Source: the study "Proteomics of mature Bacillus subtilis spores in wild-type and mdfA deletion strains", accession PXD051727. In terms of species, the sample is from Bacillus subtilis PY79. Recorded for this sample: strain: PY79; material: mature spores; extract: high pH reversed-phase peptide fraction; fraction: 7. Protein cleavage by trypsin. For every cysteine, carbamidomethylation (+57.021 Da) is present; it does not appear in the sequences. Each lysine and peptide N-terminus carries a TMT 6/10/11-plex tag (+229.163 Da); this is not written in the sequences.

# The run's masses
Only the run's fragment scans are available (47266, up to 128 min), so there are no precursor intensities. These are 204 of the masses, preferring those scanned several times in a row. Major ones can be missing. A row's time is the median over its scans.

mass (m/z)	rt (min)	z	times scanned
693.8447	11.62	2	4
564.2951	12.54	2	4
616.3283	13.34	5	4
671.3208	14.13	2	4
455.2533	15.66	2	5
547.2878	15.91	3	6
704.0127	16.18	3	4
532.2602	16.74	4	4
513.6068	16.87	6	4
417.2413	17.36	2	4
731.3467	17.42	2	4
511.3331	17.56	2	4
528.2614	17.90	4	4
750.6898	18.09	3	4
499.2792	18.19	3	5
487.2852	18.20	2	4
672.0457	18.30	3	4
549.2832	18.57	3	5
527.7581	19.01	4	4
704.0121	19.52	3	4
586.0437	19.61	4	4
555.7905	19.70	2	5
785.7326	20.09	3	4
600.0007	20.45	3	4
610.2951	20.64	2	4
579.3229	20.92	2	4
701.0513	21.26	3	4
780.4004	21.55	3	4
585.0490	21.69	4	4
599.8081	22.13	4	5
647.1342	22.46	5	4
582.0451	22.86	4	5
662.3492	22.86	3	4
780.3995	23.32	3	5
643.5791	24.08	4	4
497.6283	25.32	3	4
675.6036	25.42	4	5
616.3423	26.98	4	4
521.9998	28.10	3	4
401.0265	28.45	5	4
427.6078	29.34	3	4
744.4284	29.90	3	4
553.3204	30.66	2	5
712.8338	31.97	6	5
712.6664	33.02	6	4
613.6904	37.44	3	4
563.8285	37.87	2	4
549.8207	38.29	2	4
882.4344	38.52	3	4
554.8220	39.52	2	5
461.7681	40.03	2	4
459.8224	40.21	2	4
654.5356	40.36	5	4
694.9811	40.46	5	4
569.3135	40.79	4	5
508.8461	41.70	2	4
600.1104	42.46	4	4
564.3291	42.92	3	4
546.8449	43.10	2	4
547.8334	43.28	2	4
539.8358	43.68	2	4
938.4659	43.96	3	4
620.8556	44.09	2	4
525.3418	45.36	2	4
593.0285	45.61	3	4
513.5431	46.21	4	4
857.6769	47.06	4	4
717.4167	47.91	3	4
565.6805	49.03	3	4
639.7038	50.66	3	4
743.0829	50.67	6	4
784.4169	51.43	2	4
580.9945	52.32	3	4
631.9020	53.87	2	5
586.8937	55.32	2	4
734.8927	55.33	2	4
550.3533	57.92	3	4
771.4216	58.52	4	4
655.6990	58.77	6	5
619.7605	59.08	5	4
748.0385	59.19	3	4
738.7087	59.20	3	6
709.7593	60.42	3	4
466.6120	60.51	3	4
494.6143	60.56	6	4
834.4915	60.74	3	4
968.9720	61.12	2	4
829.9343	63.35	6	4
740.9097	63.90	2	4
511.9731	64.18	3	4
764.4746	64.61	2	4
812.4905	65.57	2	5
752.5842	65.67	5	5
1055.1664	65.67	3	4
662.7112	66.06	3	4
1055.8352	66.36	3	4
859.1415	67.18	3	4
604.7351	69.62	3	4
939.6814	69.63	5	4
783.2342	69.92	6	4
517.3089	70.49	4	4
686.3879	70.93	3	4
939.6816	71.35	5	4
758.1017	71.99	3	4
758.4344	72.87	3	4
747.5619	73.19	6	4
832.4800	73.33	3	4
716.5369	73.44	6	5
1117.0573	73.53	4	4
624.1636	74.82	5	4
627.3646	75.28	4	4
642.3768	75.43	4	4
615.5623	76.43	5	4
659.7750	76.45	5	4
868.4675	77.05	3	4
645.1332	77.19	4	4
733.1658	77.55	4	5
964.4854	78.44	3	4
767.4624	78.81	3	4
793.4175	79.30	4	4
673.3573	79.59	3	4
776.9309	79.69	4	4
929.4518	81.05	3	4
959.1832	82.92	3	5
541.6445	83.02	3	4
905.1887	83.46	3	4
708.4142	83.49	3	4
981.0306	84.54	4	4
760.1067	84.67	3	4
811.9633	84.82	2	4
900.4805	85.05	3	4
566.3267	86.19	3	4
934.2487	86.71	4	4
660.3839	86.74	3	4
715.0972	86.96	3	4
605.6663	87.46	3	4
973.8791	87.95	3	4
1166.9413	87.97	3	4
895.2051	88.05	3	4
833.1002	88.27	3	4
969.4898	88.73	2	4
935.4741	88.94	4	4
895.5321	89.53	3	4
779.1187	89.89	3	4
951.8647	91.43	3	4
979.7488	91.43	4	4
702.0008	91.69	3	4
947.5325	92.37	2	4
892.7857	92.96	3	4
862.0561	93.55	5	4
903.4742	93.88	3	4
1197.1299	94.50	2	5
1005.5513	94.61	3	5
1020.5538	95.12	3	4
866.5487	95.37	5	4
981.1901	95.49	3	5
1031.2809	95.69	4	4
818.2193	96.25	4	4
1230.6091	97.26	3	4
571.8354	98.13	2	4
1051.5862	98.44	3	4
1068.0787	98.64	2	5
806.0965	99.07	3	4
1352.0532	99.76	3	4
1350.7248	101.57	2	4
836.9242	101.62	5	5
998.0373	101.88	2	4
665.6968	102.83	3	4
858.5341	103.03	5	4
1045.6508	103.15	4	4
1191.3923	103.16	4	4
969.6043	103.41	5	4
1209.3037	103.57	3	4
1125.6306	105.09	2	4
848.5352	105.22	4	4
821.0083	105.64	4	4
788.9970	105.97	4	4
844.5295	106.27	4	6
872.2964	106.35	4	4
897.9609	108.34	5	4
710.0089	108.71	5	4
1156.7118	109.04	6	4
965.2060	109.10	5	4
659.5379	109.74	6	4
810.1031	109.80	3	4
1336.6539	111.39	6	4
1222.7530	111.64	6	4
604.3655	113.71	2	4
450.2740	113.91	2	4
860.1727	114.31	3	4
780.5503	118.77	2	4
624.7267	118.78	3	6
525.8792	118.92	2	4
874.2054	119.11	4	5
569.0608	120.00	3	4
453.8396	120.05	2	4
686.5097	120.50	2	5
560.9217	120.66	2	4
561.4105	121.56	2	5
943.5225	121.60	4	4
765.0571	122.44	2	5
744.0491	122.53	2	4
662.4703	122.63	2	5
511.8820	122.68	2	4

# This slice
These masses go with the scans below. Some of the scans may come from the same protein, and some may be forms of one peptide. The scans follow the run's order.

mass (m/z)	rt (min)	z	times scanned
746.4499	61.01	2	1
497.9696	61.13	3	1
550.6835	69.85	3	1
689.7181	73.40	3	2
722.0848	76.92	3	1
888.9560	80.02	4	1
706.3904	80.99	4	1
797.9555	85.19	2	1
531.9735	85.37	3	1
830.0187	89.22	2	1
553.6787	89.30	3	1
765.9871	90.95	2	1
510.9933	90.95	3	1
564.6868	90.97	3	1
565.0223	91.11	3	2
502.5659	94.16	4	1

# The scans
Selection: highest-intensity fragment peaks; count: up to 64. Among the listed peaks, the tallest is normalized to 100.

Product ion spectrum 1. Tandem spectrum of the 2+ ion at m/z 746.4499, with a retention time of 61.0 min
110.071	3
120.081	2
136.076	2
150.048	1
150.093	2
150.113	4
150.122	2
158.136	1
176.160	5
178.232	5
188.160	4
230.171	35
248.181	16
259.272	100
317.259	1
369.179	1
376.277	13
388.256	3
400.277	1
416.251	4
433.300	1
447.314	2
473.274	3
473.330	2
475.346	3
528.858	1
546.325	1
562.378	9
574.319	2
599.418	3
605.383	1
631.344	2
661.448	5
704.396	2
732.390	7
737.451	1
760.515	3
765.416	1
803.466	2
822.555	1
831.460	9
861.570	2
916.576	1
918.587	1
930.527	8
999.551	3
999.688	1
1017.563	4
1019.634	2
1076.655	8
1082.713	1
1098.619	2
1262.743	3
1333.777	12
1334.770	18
Peak annotations: 230.17 (cleaved tag), 376.28 (y1), 388.26 (a1), 416.25 (b1), 473.27 (b2), 475.35 (y2), 546.33 (a3), 562.38 (y3), 574.32 (b3), 631.34 (b4), 661.45 (y4), 704.40 (a5), 732.39 (b5), 737.45 (precursor-H2O^2+), 760.52 (y5), 803.47 (a6), 831.46 (b6), 861.57 (y6), 918.59 (y7), 930.53 (b7), 999.55 (b8-H2O), 1017.56 (b8), 1019.63 (y8), 1076.66 (y9), 1098.62 (b9-H2O)
Proposed peptide: WGTGTVVSVK
Chance of being right: 0.99

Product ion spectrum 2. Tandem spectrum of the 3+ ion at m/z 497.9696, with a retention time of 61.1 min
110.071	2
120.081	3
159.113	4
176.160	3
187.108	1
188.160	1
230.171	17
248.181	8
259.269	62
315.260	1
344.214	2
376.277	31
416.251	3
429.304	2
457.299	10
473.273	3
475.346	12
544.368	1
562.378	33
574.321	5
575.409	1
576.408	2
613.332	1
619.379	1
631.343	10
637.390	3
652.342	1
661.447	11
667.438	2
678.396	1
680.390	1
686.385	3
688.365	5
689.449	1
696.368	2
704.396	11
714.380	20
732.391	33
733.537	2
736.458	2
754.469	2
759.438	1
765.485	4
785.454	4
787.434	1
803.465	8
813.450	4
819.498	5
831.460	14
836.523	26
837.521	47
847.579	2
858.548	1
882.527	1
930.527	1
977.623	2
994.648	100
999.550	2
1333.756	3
The same neutral mass as scan 1, in a different charge state and at about the same time. Shared peaks include scan 1's b4, b5, b6, b7, y1, y2, y3 and y4.
Peak annotations: 230.17 (cleaved tag), 376.28 (y1), 416.25 (b1), 473.27 (b2), 475.35 (y2), 544.37 (y3-H2O), 562.38 (y3), 574.32 (b3), 613.33 (b4-H2O), 631.34 (b4), 661.45 (y4), 704.40 (a5), 714.38 (b5-H2O), 732.39 (b5), 803.47 (a6), 813.45 (b6-H2O), 831.46 (b6), 930.53 (b7), 999.55 (b8-H2O)
Proposed peptide: WGTGTVVSVK
Chance of being right: 0.99

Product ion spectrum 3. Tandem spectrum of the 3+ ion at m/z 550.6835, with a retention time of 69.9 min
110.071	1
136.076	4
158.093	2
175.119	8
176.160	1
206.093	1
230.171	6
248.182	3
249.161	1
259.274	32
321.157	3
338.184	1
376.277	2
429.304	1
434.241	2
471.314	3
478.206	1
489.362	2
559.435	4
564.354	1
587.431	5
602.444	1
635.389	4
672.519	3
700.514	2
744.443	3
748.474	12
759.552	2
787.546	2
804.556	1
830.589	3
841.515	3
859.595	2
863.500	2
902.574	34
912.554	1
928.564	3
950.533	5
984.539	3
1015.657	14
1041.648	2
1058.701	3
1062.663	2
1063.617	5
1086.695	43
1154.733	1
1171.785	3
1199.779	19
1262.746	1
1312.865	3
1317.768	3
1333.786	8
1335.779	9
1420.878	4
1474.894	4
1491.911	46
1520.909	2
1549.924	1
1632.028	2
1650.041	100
Peak annotations: 136.08 (imm(Y)), 158.09 (y1-NH3), 175.12 (y1), 230.17 (cleaved tag), 321.16 (y2-NH3), 338.18 (y2), 434.24 (y3-NH3), 559.44 (a1), 564.35 (y4), 587.43 (b1), 635.39 (y5), 672.52 (a2), 700.51 (b2), 748.47 (y6), 759.55 (a3), 787.55 (b3), 863.50 (y7), 902.57 (b4), 950.53 (y8), 1015.66 (b5), 1058.70 (a6), 1063.62 (y9), 1086.70 (b6), 1171.79 (a7), 1199.78 (b7), 1312.87 (b8), 1650.04 (precursor)
Proposed peptide: KLSDIAILYR
Chance of being right: 0.99

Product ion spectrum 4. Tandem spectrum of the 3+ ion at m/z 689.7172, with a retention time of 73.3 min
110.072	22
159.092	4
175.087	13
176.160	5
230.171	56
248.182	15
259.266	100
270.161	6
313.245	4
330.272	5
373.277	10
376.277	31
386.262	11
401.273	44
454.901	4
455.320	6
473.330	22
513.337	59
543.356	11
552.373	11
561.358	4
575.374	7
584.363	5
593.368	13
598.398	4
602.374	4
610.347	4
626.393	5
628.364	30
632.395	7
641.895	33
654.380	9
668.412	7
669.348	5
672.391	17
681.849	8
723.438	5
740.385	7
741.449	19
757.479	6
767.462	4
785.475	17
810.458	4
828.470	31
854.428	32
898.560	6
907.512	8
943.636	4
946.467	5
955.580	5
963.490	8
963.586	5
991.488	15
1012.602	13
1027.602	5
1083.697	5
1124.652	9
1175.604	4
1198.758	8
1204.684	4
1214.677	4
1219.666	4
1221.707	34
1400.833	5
Peak annotations: 110.07 (imm(H)), 230.17 (cleaved tag), 376.28 (y1), 561.36 (y3), 632.40 (y4), 669.35 (b3), 740.39 (b4), 854.43 (b5), 963.49 (a6), 963.59 (y7), 991.49 (b6), 1175.60 (b8)
Proposed peptide: FYEANHIAFLANAK
Chance of being right: 0.99

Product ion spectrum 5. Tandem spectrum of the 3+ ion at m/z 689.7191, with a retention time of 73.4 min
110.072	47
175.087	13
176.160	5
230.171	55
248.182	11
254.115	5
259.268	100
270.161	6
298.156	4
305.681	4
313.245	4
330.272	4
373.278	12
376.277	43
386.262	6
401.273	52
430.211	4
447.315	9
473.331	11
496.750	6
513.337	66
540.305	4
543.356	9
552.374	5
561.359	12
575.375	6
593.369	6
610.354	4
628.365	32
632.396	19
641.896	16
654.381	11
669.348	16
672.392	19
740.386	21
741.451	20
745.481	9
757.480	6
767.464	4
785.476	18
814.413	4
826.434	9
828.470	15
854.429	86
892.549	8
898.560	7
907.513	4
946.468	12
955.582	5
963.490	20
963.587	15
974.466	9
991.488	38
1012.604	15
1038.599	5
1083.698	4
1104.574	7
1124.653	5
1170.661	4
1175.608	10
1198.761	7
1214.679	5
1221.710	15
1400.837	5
Same precursor as scan 4 and at about the same time. Shared peaks include scan 4's b4, b5, b6, b8, y1, y3, y4 and y7.
Peak annotations: 110.07 (imm(H)), 230.17 (cleaved tag), 376.28 (y1), 447.32 (y2), 540.31 (b2), 561.36 (y3), 632.40 (y4), 669.35 (b3), 740.39 (b4), 745.48 (y5), 826.43 (a5), 854.43 (b5), 892.55 (y6), 963.49 (a6), 963.59 (y7), 974.47 (b6-NH3), 991.49 (b6), 1104.57 (b7), 1175.61 (b8)
Proposed peptide: FYEANHIAFLANAK
Chance of being right: 0.99

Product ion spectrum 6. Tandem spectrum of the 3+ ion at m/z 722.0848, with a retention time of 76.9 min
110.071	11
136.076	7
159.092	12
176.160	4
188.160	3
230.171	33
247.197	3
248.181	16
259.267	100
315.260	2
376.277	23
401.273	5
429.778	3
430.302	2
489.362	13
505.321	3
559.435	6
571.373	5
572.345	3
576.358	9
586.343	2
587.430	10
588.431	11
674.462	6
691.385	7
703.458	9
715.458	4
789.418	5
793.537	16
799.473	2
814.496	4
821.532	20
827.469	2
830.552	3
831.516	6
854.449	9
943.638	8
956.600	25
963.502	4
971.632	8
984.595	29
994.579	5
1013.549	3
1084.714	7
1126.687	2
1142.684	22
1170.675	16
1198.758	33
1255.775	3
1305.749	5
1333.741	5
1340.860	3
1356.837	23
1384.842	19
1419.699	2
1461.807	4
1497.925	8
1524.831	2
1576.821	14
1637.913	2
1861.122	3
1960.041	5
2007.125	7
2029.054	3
Peak annotations: 136.08 (imm(Y)), 159.09 (imm(W)), 230.17 (cleaved tag), 376.28 (y1), 489.36 (y2), 559.44 (a1), 587.43 (b1), 588.43 (y3), 674.46 (b2), 703.46 (y4), 789.42 (y10^2+), 793.54 (a3), 814.50 (y5-NH3), 821.53 (b3), 831.52 (y5), 956.60 (a4), 984.60 (b4), 994.58 (y6), 1142.68 (a5), 1170.68 (b5), 1305.75 (a6), 1333.74 (b6), 1461.81 (b7), 1576.82 (b8)
Proposed peptide: KSFYWYQDVIK
Chance of being right: 0.99

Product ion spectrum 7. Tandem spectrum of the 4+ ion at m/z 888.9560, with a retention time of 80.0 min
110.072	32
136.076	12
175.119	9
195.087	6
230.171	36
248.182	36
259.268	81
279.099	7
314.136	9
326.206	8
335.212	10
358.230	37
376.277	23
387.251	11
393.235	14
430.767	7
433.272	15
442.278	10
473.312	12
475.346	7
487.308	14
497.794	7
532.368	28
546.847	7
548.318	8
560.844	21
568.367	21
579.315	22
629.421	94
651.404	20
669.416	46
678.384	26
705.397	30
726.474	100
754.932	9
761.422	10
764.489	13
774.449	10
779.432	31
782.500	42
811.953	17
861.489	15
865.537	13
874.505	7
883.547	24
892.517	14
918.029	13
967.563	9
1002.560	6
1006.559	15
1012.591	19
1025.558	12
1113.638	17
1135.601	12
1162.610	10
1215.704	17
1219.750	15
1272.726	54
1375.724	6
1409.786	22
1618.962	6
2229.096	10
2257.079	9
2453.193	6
Peak annotations: 110.07 (imm(H)), 136.08 (imm(Y)), 230.17 (cleaved tag), 376.28 (y1), 393.24 (b1), 475.35 (y2), 532.37 (y3), 579.32 (b2), 629.42 (y4), 678.38 (b3), 726.47 (y5), 761.42 (b4-H2O), 779.43 (b4), 874.51 (b5-H2O), 892.52 (b5), 1006.56 (b6), 1135.60 (b7), 2257.08 (b16), 2453.19 (b18-H2O)
Proposed peptide: YWVTLNEQNYNFNHGFITAM[Oxidation]HPPGVK selected as M+1
Chance of being right: 0.60
Alternatives: YWVTLNEQNYNFNHGFLTAM[Oxidation]HPPGVK selected as M+1 (confidence 0.35)
Mass alone cannot separate the I and L versions.

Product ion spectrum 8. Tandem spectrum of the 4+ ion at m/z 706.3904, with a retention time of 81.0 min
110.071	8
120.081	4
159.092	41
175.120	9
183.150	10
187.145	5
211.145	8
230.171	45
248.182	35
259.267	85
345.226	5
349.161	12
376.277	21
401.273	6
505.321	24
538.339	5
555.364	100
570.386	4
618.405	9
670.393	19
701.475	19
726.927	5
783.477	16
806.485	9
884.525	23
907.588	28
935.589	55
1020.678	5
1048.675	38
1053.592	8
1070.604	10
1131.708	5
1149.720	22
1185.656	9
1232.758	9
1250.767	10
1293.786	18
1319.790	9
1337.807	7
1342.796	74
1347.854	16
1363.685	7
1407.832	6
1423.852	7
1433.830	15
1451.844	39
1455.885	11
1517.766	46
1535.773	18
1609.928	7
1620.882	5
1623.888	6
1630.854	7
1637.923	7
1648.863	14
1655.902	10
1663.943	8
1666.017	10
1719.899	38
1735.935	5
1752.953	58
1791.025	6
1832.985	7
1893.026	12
Peak annotations: 110.07 (imm(H)), 159.09 (imm(W)), 175.12 (y1), 183.15 (int(PI-CO)), 211.15 (int(PI)), 230.17 (cleaved tag), 345.23 (y3), 349.16 (int(NPH)), 538.34 (y5-NH3), 555.36 (y5), 670.39 (y6), 701.48 (b2), 783.48 (y7), 884.53 (y8), 907.59 (a4), 935.59 (b4), 1020.68 (a5), 1048.68 (b5), 1070.60 (y9), 1131.71 (b6-H2O), 1149.72 (b6), 1232.76 (b7-H2O), 1250.77 (b7), 1319.79 (b8-H2O), 1337.81 (b8), 1423.85 (a9), 1433.83 (b9-H2O), 1451.84 (b9), 1609.93 (a10), 1637.92 (b10), 1735.94 (b11-NH3), 1752.95 (b11)
Proposed peptide: KNPHLTTSNWDWTIDPIGLR
Chance of being right: 0.99

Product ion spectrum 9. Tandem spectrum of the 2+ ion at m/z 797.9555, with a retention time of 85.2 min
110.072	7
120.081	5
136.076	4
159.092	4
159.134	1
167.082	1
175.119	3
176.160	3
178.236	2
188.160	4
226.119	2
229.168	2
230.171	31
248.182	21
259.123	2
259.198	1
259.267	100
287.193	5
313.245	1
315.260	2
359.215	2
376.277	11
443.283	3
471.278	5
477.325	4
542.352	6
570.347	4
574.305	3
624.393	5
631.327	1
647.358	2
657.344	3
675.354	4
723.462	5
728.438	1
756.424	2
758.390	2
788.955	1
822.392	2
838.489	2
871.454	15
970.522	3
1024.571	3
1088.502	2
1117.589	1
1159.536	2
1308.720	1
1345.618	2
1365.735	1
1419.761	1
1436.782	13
Peak annotations: 120.08 (imm(F)), 159.09 (imm(W)), 230.17 (cleaved tag), 259.20 (a1), 287.19 (b1), 376.28 (y1), 443.28 (a3), 471.28 (b3), 477.33 (y2), 542.35 (a4), 570.35 (b4), 624.39 (y3), 723.46 (y4), 756.42 (b5), 838.49 (y5), 871.45 (b6), 970.52 (b7), 1024.57 (y6), 1117.59 (b8)
Proposed peptide: GPSVWDVFTK selected as M+1
Chance of being right: 0.99

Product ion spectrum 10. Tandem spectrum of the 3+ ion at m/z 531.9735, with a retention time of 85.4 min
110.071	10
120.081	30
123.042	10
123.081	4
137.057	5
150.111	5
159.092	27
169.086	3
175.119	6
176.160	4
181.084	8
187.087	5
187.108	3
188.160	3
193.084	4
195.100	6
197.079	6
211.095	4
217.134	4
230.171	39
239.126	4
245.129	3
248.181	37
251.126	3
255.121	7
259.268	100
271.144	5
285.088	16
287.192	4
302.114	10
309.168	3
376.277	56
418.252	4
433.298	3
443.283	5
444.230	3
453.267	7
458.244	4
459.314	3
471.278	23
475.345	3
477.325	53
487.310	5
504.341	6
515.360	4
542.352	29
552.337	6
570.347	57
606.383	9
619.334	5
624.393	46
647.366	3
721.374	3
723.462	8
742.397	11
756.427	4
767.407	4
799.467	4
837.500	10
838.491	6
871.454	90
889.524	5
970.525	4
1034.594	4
Peak annotations: 120.08 (imm(F)), 159.09 (imm(W)), 187.11 (int(SV)), 230.17 (cleaved tag), 287.19 (b1), 302.11 (int(WD)), 376.28 (y1), 443.28 (a3), 453.27 (b3-H2O), 459.31 (y2-H2O), 471.28 (b3), 477.33 (y2), 542.35 (a4), 552.34 (b4-H2O), 570.35 (b4), 606.38 (y3-H2O), 624.39 (y3), 723.46 (y4), 756.43 (b5), 838.49 (y5), 871.45 (b6), 970.53 (b7)
Proposed peptide: GPSVWDVFTK
Chance of being right: 0.99

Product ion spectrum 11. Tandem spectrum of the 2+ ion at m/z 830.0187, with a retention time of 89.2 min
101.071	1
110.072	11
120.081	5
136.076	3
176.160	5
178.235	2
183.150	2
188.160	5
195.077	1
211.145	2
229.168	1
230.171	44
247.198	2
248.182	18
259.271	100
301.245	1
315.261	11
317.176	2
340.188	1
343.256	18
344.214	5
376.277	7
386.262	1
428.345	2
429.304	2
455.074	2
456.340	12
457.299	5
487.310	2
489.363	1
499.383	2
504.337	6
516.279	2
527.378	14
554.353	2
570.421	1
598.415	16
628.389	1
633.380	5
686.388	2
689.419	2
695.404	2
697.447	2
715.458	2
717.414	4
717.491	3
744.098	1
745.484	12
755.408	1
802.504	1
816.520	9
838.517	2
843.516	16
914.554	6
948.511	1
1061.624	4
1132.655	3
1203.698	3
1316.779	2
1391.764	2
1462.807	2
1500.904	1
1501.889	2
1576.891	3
Peak annotations: 101.07 (imm(Q)), 120.08 (imm(F)), 230.17 (cleaved tag), 315.26 (a1), 340.19 (int(PIE)), 343.26 (b1), 428.35 (a2), 456.34 (b2), 487.31 (y2-NH3), 499.38 (a3), 504.34 (y2), 527.38 (b3), 570.42 (a4), 598.42 (b4), 633.38 (y3), 697.45 (int(PIEK)), 717.49 (a5), 745.48 (b5), 816.52 (b6), 843.52 (y5), 914.55 (y6), 1061.62 (y7), 1132.66 (y8), 1203.70 (y9), 1316.78 (y10)
Proposed peptide: LLAAFAPIEKQ
Chance of being right: 0.99

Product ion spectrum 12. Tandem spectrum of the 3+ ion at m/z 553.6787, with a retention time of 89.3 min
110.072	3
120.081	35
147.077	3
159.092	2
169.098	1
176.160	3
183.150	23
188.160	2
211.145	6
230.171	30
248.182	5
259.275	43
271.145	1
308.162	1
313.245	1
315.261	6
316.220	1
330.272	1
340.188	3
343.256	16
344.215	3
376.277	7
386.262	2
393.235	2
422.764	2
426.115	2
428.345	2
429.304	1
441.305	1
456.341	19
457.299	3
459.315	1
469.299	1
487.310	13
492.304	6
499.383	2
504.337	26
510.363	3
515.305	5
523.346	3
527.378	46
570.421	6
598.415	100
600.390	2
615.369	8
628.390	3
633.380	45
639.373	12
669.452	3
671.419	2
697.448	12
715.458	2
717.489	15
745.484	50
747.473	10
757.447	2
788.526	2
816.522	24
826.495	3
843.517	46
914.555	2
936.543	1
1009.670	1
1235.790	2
Same neutral mass as scan 11, in a different charge state and at about the same time. Recurring here: that scan's b3, b4, b5, b6, y2, y3, y5 and y6.
Peak annotations: 120.08 (imm(F)), 147.08 (y1), 169.10 (int(AP)), 183.15 (int(PI-CO)), 211.15 (int(PI)), 230.17 (cleaved tag), 315.26 (a1), 340.19 (int(PIE)), 343.26 (b1), 428.35 (a2), 456.34 (b2), 487.31 (y2-NH3), 499.38 (a3), 504.34 (y2), 527.38 (b3), 570.42 (a4), 598.42 (b4), 600.39 (int(IEK)), 615.37 (y3-H2O), 633.38 (y3), 697.45 (int(PIEK)), 717.49 (a5), 745.48 (b5), 788.53 (a6), 816.52 (b6), 826.50 (y5-NH3), 843.52 (y5), 914.56 (y6)
Proposed peptide: LLAAFAPIEKQ
Chance of being right: 0.99

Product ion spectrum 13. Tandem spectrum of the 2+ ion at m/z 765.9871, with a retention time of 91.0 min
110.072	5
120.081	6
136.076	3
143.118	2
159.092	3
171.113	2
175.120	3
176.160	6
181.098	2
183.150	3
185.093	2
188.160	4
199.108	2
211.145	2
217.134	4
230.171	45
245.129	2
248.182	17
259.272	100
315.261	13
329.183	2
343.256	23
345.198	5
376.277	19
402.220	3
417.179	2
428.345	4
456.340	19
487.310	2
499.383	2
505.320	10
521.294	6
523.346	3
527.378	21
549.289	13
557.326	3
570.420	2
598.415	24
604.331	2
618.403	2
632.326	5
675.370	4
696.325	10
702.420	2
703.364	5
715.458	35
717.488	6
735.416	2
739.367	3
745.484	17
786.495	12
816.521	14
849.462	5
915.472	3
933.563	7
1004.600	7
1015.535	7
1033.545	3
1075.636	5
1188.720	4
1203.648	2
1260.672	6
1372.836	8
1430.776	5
Compared with scan 12, this peptide measures about 128.05 Da lighter. Shared peaks include that scan's b1, b2, b3, b4, b5 and b6. Shifted by that mass: scan 12's y2 to 376.28 (y1 here), y3 to 505.32 (y2 here), y5 to 715.46 (y4 here), y6 to 786.50 (y5 here).
Peak annotations: 120.08 (imm(F)), 183.15 (int(PI-CO)), 211.15 (int(PI)), 230.17 (cleaved tag), 315.26 (a1), 343.26 (b1), 376.28 (y1), 428.35 (a2), 456.34 (b2), 487.31 (y2-H2O), 499.38 (a3), 505.32 (y2), 527.38 (b3), 570.42 (a4), 598.42 (b4), 618.40 (y3), 715.46 (y4), 717.49 (a5), 745.48 (b5), 786.50 (y5), 816.52 (b6), 933.56 (y6), 1004.60 (y7), 1075.64 (y8), 1188.72 (y9)
Proposed peptide: LLAAFAPIEK
Chance of being right: 0.99
Likely also present: DGFM[Oxidation]APFGDSPTVGIGGITM[Oxidation]GGGFGVLSR (4+, m/z 766.14): 175.12 (y1), 402.22 (b2), 549.29 (b3), 696.33 (b4), 735.42 (y7), 849.46 (y9)

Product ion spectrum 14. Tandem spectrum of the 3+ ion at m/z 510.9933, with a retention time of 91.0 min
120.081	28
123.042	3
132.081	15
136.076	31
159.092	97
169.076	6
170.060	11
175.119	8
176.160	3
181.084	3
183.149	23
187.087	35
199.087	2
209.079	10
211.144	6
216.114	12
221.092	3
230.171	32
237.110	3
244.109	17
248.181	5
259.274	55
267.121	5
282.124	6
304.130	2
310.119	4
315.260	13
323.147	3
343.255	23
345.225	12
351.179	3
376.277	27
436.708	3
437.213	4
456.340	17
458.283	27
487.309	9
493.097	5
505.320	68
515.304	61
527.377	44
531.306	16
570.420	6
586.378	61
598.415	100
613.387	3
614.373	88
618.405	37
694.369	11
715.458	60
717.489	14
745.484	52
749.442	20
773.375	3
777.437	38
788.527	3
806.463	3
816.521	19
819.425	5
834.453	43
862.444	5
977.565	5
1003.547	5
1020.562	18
The same neutral mass as scan 13, in a different charge state and at about the same time. Recurring here: that scan's b3, b4, b5, b6, y1, y2, y3 and y4.
Peak annotations: 120.08 (imm(F)), 230.17 (cleaved tag), 315.26 (a1), 343.26 (b1), 376.28 (y1), 456.34 (b2), 458.28 (y6-H2O^2+), 487.31 (y2-H2O), 505.32 (y2), 527.38 (b3), 570.42 (a4), 598.42 (b4), 618.41 (y3), 715.46 (y4), 717.49 (a5), 745.48 (b5), 788.53 (a6), 816.52 (b6)
Proposed peptide: LLAAFAPIEK
Chance of being right: 0.99

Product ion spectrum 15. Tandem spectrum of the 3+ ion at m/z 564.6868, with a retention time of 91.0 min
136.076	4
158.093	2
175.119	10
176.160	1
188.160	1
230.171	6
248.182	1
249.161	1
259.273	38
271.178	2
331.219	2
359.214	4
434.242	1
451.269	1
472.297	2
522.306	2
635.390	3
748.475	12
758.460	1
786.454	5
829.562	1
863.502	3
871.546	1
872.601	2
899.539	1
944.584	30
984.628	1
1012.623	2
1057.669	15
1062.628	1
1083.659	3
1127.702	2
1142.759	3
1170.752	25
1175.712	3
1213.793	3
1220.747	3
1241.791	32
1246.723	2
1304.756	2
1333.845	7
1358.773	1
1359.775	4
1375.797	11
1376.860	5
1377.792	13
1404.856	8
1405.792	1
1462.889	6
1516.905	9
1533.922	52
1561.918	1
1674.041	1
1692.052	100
Peak annotations: 136.08 (imm(Y)), 158.09 (y1-NH3), 175.12 (y1), 230.17 (cleaved tag), 271.18 (y2-NH3), 331.22 (a1), 359.21 (b1), 434.24 (y3-NH3), 451.27 (y3), 472.30 (b2), 522.31 (y4), 635.39 (y5), 748.48 (y6), 829.56 (b3), 863.50 (y7), 944.58 (b4), 1057.67 (b5), 1142.76 (a6), 1170.75 (b6), 1213.79 (a7), 1241.79 (b7), 1333.85 (y9), 1376.86 (a8), 1404.86 (b8), 1692.05 (precursor)
Proposed peptide: EIKDILAYLR
Chance of being right: 0.99

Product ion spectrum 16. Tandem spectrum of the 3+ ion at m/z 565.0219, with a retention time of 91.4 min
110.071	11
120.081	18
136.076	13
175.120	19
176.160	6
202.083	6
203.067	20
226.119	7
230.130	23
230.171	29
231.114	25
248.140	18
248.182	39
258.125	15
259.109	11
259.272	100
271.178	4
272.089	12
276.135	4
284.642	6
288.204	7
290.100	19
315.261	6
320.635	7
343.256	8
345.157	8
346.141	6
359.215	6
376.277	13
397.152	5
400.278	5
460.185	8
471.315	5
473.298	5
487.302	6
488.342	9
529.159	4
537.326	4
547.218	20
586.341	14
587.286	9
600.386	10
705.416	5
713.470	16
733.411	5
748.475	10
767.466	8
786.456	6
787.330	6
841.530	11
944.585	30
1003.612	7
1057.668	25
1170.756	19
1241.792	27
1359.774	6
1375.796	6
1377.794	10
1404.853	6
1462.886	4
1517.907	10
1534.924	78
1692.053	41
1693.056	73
Peak annotations: 136.08 (imm(Y)), 175.12 (y1), 230.17 (cleaved tag), 271.18 (y2-NH3), 288.20 (y2), 359.22 (b1), 748.48 (y6), 944.59 (b4), 1057.67 (b5), 1170.76 (b6), 1241.79 (b7), 1404.85 (b8), 1692.05 (precursor), 1693.06 (precursor isotope)
Proposed peptide: EIKDILAYLR selected as M+1
Chance of being right: 0.99

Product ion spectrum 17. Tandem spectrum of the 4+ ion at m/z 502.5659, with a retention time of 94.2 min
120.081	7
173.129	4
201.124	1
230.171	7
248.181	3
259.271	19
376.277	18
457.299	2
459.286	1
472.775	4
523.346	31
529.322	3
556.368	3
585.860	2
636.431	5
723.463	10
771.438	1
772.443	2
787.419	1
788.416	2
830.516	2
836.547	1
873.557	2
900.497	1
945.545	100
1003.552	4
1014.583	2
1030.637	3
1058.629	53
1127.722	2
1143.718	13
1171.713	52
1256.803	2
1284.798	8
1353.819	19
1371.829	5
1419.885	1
Peak annotations: 120.08 (imm(F)), 173.13 (int(IS-CO)), 201.12 (int(IS)), 230.17 (cleaved tag), 376.28 (y1), 523.35 (y2), 636.43 (y3), 723.46 (y4), 830.52 (b3), 836.55 (y5), 945.55 (b4), 1030.64 (a5), 1058.63 (b5), 1143.72 (a6), 1171.71 (b6), 1256.80 (a7), 1284.80 (b7), 1353.82 (b8-H2O), 1371.83 (b8)
Proposed peptide: NKEDILISLFK
Chance of being right: 0.99

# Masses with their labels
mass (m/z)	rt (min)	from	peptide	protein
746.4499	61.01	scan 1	WGTGTVVSVK	pcrA
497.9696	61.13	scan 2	WGTGTVVSVK	pcrA
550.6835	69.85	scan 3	KLSDIAILYR	pcrA
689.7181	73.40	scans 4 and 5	FYEANHIAFLANAK	bglC
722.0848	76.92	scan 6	KSFYWYQDVIK	bglC
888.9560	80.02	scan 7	YWVTLNEQNYNFNHGFITAM[Oxidation]HPPGVK selected as M+1 (I or L uncertain)	bglC
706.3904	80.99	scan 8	KNPHLTTSNWDWTIDPIGLR	bglC
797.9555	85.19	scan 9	GPSVWDVFTK selected as M+1	bglC
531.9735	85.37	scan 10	GPSVWDVFTK	bglC
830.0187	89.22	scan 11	LLAAFAPIEKQ	pcrA
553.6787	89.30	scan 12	LLAAFAPIEKQ	pcrA
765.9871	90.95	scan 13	LLAAFAPIEK	pcrA
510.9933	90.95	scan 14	LLAAFAPIEK	pcrA
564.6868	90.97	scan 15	EIKDILAYLR	pcrA
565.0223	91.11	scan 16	EIKDILAYLR selected as M+1	pcrA
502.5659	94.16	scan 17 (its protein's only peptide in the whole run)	NKEDILISLFK	fadR (rests on one peptide)

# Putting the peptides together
- Scans 1, 2, 3, 11, 12, 13, 14, 15 and 16: 5 peptides of ATP-dependent DNA helicase PcrA (pcrA, O34580). These scans cover residues 350-359, 391-400, 699-708 and 729-739 of its 739 residues.
- Scans 4, 5, 6, 7, 8, 9 and 10: 5 peptides of Aryl-phospho-beta-D-glucosidase BglC (bglC, P42403). These scans cover residues 34-43, 164-189, 194-207, 341-360 and 461-471 of its 477 residues.